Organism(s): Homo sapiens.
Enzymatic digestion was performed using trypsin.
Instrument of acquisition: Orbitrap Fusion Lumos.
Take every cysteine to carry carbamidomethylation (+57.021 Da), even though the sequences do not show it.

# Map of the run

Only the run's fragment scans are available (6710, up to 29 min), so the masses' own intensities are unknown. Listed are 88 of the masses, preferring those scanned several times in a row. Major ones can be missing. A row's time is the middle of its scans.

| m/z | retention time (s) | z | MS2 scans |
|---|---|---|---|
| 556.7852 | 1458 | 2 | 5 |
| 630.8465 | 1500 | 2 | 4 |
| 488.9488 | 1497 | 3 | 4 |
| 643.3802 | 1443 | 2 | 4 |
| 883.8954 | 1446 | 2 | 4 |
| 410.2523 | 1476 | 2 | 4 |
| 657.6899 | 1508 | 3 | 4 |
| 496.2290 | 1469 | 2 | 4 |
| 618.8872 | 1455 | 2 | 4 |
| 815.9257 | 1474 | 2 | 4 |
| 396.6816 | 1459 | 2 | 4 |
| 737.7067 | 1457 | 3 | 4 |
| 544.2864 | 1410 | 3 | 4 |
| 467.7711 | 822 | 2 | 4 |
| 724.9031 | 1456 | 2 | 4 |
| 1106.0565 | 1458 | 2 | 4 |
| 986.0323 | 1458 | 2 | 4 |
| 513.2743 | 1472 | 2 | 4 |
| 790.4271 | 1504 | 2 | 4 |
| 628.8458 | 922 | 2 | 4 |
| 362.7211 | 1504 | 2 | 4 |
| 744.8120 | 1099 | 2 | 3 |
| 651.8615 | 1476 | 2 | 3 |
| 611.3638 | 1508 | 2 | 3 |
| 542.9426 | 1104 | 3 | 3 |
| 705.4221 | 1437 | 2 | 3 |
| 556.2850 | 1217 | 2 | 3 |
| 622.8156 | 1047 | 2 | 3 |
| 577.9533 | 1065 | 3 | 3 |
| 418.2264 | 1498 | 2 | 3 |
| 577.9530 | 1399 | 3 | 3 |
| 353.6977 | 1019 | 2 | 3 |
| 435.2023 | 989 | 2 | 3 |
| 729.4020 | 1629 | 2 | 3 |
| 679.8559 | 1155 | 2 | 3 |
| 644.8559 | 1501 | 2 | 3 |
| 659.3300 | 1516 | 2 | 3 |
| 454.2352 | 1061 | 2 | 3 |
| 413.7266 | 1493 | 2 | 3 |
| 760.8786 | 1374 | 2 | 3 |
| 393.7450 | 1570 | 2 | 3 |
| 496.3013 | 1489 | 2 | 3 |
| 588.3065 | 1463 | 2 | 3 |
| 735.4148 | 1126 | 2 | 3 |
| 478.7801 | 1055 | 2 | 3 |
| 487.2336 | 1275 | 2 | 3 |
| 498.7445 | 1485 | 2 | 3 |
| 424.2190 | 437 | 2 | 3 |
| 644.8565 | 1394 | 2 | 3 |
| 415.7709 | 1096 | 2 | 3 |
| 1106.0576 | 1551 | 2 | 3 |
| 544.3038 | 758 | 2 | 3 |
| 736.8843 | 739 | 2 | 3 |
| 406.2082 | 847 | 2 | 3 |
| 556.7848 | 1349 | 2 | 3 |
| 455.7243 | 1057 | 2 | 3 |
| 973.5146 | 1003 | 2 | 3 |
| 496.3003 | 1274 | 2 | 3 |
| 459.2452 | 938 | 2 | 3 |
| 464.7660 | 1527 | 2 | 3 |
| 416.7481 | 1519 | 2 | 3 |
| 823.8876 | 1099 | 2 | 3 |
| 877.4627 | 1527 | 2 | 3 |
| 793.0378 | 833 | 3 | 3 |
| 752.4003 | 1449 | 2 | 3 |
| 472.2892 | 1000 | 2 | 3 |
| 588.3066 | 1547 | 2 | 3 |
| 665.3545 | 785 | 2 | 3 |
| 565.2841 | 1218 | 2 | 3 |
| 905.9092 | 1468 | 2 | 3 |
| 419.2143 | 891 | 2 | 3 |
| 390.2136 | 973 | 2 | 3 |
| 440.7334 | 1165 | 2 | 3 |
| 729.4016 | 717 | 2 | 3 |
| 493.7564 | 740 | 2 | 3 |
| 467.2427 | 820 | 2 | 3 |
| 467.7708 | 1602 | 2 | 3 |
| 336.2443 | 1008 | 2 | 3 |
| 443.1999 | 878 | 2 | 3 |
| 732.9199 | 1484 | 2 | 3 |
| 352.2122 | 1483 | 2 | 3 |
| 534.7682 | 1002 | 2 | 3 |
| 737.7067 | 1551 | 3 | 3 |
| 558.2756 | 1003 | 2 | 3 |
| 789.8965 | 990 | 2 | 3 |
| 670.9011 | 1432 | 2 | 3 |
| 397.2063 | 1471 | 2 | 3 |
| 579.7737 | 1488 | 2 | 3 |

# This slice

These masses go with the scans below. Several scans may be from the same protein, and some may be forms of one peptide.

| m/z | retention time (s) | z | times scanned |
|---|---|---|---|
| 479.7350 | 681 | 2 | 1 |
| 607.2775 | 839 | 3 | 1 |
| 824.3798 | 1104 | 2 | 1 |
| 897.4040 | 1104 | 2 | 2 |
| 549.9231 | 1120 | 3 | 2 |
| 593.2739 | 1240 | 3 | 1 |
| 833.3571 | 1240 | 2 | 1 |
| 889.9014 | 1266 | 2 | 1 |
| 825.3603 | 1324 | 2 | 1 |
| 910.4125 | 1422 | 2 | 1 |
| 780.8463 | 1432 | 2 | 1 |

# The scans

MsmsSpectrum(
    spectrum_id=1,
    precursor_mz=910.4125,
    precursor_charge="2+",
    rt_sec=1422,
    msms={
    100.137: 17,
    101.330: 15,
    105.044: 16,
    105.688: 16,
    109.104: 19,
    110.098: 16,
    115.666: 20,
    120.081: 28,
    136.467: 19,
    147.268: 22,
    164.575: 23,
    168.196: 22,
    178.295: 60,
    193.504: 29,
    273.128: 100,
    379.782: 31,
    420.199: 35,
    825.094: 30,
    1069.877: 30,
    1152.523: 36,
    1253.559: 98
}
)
Top candidate: [+42.0106]-MVFFTCNACGESVKK
Estimated probability: 90%
Ions assigned:
120.081 imm F
273.128 b(2)
420.199 b(3)
1152.523 y(10)
1253.559 y(11)

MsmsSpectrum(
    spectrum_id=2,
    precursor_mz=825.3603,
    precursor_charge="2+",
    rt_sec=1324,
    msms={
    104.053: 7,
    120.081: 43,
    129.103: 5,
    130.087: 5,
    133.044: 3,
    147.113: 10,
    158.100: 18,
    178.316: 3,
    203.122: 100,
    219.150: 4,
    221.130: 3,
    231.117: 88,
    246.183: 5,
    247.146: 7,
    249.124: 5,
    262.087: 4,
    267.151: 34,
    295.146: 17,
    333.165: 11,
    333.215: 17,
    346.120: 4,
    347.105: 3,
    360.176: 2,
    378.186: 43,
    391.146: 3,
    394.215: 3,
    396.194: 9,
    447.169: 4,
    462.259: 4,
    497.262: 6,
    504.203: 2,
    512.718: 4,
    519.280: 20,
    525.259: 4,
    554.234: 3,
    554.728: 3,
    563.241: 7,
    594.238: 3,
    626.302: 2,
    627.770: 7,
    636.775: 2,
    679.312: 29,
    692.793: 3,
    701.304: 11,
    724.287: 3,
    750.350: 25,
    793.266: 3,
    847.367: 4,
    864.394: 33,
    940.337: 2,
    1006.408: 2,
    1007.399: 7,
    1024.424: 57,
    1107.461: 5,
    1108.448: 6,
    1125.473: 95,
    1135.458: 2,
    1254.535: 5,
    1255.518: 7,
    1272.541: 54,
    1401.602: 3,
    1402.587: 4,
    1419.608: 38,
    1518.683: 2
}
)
Top candidate: MVFFTCNACGESVK
Estimated probability: 99%
Ions assigned:
104.053 imm M
120.081 imm F
129.103 y(1)-H2O
130.087 y(1)-NH3
133.044 imm C(cam)
147.113 y(1)
203.122 a(2)
219.150 VF-CO internal
221.130 FT-CO internal
231.117 b(2)
246.183 y(2)
247.146 VF internal
249.124 FT internal
262.087 TC internal
267.151 FF-CO internal
295.146 FF internal
333.215 y(3)
346.120 CNA internal
347.105 CGE internal
360.176 b(3)-H2O
378.186 b(3)
394.215 VFF internal
396.194 FFT internal
447.169 TCNA internal
462.259 y(4)
497.262 a(4)
504.203 y(9)-NH3(2+)
512.718 y(9)(2+)
519.280 y(5)
525.259 b(4)
554.234 y(10)-H2O(2+)
554.728 y(10)-NH3(2+)
563.241 y(10)(2+)
626.302 b(5)
627.770 y(11)-H2O(2+)
636.775 y(11)(2+)
679.312 y(6)
701.304 y(12)-H2O(2+)
750.350 y(7)
847.367 y(8)-NH3
864.394 y(8)
1006.408 y(9)-H2O
1007.399 y(9)-NH3
1024.424 y(9)
1107.461 y(10)-H2O
1108.448 y(10)-NH3
1125.473 y(10)
1254.535 y(11)-H2O
1255.518 y(11)-NH3
1272.541 y(11)
1401.602 y(12)-H2O
1402.587 y(12)-NH3
1419.608 y(12)
1518.683 y(13)

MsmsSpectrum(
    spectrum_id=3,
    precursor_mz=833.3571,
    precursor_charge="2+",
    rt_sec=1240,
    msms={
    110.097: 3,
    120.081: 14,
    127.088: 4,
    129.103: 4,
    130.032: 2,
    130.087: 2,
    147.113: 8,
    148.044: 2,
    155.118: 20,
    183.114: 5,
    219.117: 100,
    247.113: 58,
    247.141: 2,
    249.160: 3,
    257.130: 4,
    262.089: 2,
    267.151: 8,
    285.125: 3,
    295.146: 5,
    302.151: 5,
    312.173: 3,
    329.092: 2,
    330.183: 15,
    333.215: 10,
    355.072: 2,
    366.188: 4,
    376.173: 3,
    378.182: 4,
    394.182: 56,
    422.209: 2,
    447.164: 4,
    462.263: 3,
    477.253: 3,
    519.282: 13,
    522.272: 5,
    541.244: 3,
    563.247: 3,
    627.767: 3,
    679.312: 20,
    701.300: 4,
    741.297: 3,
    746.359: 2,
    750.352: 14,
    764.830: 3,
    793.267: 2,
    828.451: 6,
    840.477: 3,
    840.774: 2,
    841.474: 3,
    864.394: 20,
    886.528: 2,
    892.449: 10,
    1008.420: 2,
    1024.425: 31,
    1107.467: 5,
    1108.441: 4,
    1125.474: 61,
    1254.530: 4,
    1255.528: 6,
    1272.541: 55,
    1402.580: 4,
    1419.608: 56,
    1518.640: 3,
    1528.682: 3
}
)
Relative to scan 2, this peptide measures about 15.99 Da heavier. The peaks in common include scan 2's y(6), y(7), y(8), y(9), y(10), y(10)(2+), y(11) and y(12). Moved by the same mass: scan 2's b(2) to 247.113, b(3) to 394.182, b(4) to 541.244.
Top candidate: M[+15.9949]VFFTCNACGESVK
Estimated probability: 99%
Ions assigned:
120.081 imm F
129.103 y(1)-H2O
130.087 y(1)-NH3
147.113 y(1)
183.114 b(2)-CH4SO
219.117 a(2)
247.113 b(2)
262.089 TC internal
267.151 FF-CO internal
295.146 FF internal
330.183 b(3)-CH4SO
333.215 y(3)
366.188 a(3)
376.173 b(3)-H2O
394.182 b(3)
462.263 y(4)
477.253 b(4)-CH4SO
519.282 y(5)
541.244 b(4)
563.247 y(10)(2+)
627.767 y(11)-H2O(2+)
679.312 y(6)
701.300 y(12)-H2O(2+)
750.352 y(7)
864.394 y(8)
1024.425 y(9)
1107.467 y(10)-H2O
1108.441 y(10)-NH3
1125.474 y(10)
1254.530 y(11)-H2O
1255.528 y(11)-NH3
1272.541 y(11)
1402.580 y(12)-NH3
1419.608 y(12)

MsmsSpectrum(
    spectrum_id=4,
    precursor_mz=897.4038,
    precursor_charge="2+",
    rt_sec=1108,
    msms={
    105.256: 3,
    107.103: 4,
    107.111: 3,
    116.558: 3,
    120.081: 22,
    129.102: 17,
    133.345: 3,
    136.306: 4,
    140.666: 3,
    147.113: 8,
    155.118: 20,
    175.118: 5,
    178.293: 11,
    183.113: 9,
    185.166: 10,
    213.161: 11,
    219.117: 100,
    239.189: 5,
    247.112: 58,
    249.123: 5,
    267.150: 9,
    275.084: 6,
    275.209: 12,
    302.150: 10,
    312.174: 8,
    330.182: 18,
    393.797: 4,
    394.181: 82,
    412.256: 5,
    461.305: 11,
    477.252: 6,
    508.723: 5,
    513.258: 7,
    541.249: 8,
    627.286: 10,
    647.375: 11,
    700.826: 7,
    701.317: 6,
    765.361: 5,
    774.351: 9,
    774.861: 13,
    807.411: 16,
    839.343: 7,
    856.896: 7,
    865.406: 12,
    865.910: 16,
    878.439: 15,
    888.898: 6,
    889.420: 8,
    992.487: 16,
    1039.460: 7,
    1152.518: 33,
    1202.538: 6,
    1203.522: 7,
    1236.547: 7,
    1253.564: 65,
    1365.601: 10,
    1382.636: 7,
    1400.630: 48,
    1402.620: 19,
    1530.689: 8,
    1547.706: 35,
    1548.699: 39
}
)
Against scan 3, this peptide measures about 128.09 Da heavier. Shared peaks include scan 3's b(2), b(3), b(4) and y(1). Shifted by that mass: scan 3's y(3) to 461.305 (y(4) here), y(5) to 647.375 (y(6) here), y(6) to 807.411 (y(7) here), y(7) to 878.439 (y(8) here), y(8) to 992.487 (y(9) here).
Top candidate: M[+15.9949]VFFTCNACGESVKK
Estimated probability: 99%
Ions assigned:
120.081 imm F
129.102 y(1)-H2O
147.113 y(1)
183.113 b(2)-CH4SO
219.117 a(2)
247.112 b(2)
249.123 FT internal
275.084 CN internal
275.209 y(2)
330.182 b(3)-CH4SO
394.181 b(3)
461.305 y(4)
477.252 b(4)-CH4SO
513.258 a(4)
541.249 b(4)
627.286 y(11)(2+)
647.375 y(6)
700.826 y(12)(2+)
774.351 y(13)(2+)
807.411 y(7)
865.406 precursor-CH4SO(2+)
865.910 precursor-CH4SO(2+)+i
878.439 y(8)
888.898 precursor-NH3(2+)
992.487 y(9)
1152.518 y(10)
1236.547 y(11)-NH3
1253.564 y(11)
1382.636 y(12)-H2O
1400.630 y(12)
1530.689 y(13)-NH3
1547.706 y(13)
1548.699 y(13)+i

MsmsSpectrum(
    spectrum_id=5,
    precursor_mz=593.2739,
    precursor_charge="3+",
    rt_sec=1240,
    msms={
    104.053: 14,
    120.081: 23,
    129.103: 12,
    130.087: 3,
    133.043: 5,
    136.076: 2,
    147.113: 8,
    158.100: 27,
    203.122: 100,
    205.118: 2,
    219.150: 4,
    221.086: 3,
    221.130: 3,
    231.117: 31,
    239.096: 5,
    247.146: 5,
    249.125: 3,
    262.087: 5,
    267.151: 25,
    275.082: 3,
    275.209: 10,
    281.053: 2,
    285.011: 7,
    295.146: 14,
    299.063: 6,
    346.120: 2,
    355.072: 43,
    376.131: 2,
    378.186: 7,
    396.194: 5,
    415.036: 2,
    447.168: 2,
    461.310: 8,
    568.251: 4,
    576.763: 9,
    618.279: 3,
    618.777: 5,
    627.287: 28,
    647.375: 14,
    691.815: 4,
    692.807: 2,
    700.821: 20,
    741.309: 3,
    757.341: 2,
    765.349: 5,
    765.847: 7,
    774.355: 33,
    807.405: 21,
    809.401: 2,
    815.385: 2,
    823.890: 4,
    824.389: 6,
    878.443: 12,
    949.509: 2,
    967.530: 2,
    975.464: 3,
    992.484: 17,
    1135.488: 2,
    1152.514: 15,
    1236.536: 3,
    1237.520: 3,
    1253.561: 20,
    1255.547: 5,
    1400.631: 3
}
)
Relative to scan 4, this peptide measures about 15.99 Da lighter. Shared peaks include that scan's y(8), y(9), y(10), y(11), y(11)(2+), y(12), y(12)(2+) and y(13)(2+). Shifted by that mass: scan 4's b(2) to 231.117, b(3) to 378.186.
Top candidate: MVFFTCNACGESVKK
Estimated probability: 99%
Ions assigned:
104.053 imm M
120.081 imm F
129.103 y(1)-H2O
130.087 y(1)-NH3
133.043 imm C(cam)
147.113 y(1)
203.122 a(2)
219.150 VF-CO internal
221.130 FT-CO internal
231.117 b(2)
247.146 VF internal
249.125 FT internal
262.087 TC internal
267.151 FF-CO internal
275.082 CN internal
275.209 y(2)
295.146 FF internal
346.120 CNA internal
376.131 TCN internal
378.186 b(3)
396.194 FFT internal
447.168 TCNA internal
461.310 y(4)
568.251 y(10)-NH3(2+)
576.763 y(10)(2+)
618.279 y(11)-H2O(2+)
618.777 y(11)-NH3(2+)
627.287 y(11)(2+)
647.375 y(6)
691.815 y(12)-H2O(2+)
700.821 y(12)(2+)
765.349 y(13)-H2O(2+)
765.847 y(13)-NH3(2+)
774.355 y(13)(2+)
807.405 y(7)
823.890 y(14)(2+)
824.389 y(14)(2+)+i
878.443 y(8)
975.464 y(9)-NH3
992.484 y(9)
1135.488 y(10)-NH3
1152.514 y(10)
1236.536 y(11)-NH3
1253.561 y(11)
1400.631 y(12)

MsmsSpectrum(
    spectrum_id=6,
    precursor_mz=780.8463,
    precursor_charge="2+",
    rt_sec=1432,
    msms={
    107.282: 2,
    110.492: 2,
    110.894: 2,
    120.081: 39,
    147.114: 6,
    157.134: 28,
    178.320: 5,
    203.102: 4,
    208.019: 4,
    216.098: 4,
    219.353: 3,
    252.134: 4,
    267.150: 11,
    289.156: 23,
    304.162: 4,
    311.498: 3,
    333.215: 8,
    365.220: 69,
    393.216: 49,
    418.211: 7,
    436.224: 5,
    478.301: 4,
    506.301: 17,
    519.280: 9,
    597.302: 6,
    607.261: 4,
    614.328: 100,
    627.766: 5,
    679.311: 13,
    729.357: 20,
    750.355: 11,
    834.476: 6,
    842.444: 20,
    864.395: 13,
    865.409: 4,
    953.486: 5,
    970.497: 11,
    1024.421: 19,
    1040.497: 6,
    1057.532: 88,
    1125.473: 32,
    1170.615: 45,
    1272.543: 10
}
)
Compared with scan 2, the neutral mass is about 89.03 Da lighter. Shared peaks include that scan's y(3), y(5), y(6), y(7), y(8), y(9), y(10) and y(11). Shifted by that mass: that scan's b(3) to 289.156 (b(2) here), b(4) to 436.224 (b(3) here).
Top candidate: [+42.0106]-VFFTCNACGESVK
Estimated probability: 99%
Ions assigned:
120.081 imm F
147.114 y(1)
289.156 b(2)
333.215 y(3)
418.211 b(3)-H2O
436.224 b(3)
519.280 y(5)
627.766 y(11)-H2O(2+)
679.311 y(6)
750.355 y(7)
864.395 y(8)
1024.421 y(9)
1125.473 y(10)
1272.543 y(11)

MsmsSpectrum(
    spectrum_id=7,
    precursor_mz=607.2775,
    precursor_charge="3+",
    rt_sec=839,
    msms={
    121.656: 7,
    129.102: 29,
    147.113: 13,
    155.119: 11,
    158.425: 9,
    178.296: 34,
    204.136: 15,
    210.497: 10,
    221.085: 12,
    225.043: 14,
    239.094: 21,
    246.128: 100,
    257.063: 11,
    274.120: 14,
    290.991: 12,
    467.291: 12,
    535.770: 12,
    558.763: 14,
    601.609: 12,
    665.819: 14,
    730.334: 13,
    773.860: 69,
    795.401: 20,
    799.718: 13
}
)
Top candidate: CISEDQ[+0.9840]KYGGKGYEGK
Estimated probability: 80%
Ions assigned:
129.102 y(1)-H2O
147.113 y(1)
204.136 y(2)
246.128 a(2)
274.120 b(2)
601.609 precursor-NH3(3+)
665.819 y(12)(2+)
730.334 y(13)(2+)
773.860 y(14)(2+)
795.401 y(8)

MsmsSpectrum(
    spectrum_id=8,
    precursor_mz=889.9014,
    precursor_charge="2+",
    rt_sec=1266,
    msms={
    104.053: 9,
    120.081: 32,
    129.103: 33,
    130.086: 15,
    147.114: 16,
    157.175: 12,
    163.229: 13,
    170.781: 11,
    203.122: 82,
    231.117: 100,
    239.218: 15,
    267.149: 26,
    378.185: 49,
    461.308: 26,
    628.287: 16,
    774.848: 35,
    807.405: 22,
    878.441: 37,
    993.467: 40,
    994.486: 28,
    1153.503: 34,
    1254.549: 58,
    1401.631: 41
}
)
Compared with scan 5, the neutral mass is about 0.99 Da heavier. Recurring here: that scan's b(2), b(3), y(1), y(4), y(7) and y(8). Moved by the same mass, divided by the ion's charge: scan 5's y(9) to 993.467, y(10) to 1153.503, y(11) to 1254.549, y(12) to 1401.631, y(13)(2+) to 774.848.
Top candidate: MVFFTCN[+0.9840]ACGESVKK
Estimated probability: 99%
Ions assigned:
104.053 imm M
120.081 imm F
129.103 y(1)-H2O
130.086 y(1)-NH3
147.114 y(1)
203.122 a(2)
231.117 b(2)
378.185 b(3)
461.308 y(4)
774.848 y(13)(2+)
807.405 y(7)
878.441 y(8)
993.467 y(9)
1153.503 y(10)
1254.549 y(11)
1401.631 y(12)

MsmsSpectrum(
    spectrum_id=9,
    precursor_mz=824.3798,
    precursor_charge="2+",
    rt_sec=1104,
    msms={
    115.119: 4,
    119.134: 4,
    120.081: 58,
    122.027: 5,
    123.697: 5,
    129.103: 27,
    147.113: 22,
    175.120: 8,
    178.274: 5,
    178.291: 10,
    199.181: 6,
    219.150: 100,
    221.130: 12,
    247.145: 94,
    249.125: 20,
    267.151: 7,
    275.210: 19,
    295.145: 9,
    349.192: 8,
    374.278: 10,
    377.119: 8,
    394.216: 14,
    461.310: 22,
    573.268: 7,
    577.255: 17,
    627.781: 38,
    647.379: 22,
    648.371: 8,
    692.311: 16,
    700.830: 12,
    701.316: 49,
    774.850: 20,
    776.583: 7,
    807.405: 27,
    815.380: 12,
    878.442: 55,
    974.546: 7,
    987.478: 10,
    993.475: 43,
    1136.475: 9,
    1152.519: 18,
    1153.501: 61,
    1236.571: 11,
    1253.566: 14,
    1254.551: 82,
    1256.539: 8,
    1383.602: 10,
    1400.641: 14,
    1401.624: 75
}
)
Against scan 8, the neutral mass is about 131.04 Da lighter. Recurring here: scan 8's y(4), y(7), y(8), y(9), y(10), y(11), y(12) and y(13)(2+). Moved by the same mass: that scan's b(3) to 247.145 (b(2) here).
Top candidate: VFFTCN[+0.9840]ACGESVKK
Estimated probability: 99%
Ions assigned:
120.081 imm F
129.103 y(1)-H2O
147.113 y(1)
219.150 a(2)
221.130 FT-CO internal
247.145 b(2)
249.125 FT internal
267.151 FF-CO internal
275.210 y(2)
295.145 FF internal
374.278 y(3)
394.216 b(3)
461.310 y(4)
577.255 y(10)(2+)
627.781 y(11)(2+)
647.379 y(6)
692.311 y(12)-H2O(2+)
701.316 y(12)(2+)
774.850 y(13)(2+)
807.405 y(7)
815.380 precursor-H2O(2+)
878.442 y(8)
993.475 y(9)
1136.475 y(10)-NH3
1153.501 y(10)
1254.551 y(11)
1383.602 y(12)-H2O
1401.624 y(12)

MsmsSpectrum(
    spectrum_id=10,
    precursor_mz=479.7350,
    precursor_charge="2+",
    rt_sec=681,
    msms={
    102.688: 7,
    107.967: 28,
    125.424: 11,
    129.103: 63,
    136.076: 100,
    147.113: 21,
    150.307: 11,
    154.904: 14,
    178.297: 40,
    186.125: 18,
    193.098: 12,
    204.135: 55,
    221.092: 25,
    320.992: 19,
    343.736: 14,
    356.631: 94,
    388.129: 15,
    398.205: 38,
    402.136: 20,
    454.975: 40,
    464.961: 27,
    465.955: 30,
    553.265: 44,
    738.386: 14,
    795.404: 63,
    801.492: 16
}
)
Top candidate: YGGKGYEGK
Estimated probability: 99%
Ions assigned:
129.103 y(1)-H2O
136.076 imm Y
147.113 y(1)
186.125 y(2)-H2O
193.098 a(2)
204.135 y(2)
221.092 b(2)
398.205 y(8)(2+)
553.265 y(5)
738.386 y(7)
795.404 y(8)

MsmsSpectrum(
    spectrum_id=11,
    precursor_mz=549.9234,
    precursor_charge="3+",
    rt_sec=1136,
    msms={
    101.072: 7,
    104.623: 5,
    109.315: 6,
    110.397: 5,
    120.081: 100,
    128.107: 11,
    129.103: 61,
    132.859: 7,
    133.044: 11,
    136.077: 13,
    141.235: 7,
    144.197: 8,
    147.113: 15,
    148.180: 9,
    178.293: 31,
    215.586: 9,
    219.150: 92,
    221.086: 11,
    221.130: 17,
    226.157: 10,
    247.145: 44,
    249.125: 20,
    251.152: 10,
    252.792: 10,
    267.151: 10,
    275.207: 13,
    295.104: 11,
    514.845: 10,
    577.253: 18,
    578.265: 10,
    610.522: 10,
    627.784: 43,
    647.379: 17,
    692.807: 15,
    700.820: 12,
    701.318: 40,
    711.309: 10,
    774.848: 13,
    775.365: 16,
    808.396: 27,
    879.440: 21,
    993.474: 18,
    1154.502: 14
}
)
The same neutral mass as scan 9, at another charge. Shared peaks include that scan's y(1), y(2), y(6), y(9), y(10)(2+), y(11)(2+), y(12)(2+) and y(13)(2+).
Top candidate: VFFTCN[+0.9840]ACGESVKK
Estimated probability: 55%
Ions assigned:
120.081 imm F
129.103 y(1)-H2O
133.044 imm C(cam)
147.113 y(1)
219.150 a(2)
221.130 FT-CO internal
247.145 b(2)
249.125 FT internal
275.207 y(2)
577.253 y(10)(2+)
627.784 y(11)(2+)
647.379 y(6)
692.807 y(12)-NH3(2+)
701.318 y(12)(2+)
774.848 y(13)(2+)
993.474 y(9)

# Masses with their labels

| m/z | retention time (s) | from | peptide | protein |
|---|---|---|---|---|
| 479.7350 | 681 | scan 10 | YGGKGYEGK | LYAR |
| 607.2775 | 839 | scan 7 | CISEDQ[+0.9840]KYGGKGYEGK (uncertain) | LYAR, if the peptide is right |
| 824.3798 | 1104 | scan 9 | VFFTCN[+0.9840]ACGESVKK | LYAR |
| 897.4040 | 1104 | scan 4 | M[+15.9949]VFFTCNACGESVKK | LYAR |
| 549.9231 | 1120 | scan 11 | VFFTCN[+0.9840]ACGESVKK (uncertain) | LYAR, if the peptide is right |
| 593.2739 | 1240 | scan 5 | MVFFTCNACGESVKK | LYAR |
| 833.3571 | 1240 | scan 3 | M[+15.9949]VFFTCNACGESVK | LYAR |
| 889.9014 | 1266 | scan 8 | MVFFTCN[+0.9840]ACGESVKK | LYAR |
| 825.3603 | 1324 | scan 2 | MVFFTCNACGESVK | LYAR |
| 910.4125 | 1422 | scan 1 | [+42.0106]-MVFFTCNACGESVKK | LYAR |
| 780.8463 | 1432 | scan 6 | [+42.0106]-VFFTCNACGESVK | LYAR |

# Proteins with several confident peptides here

- Scans 1, 2, 3, 4, 5, 6, 8, 9 and 10: 5 peptides of Cell growth-regulating nucleolar protein (LYAR, Q9NX58). These scans cover residues 1-15 and 58-66 of its 379 residues. Scans 7 and 11 may belong here too.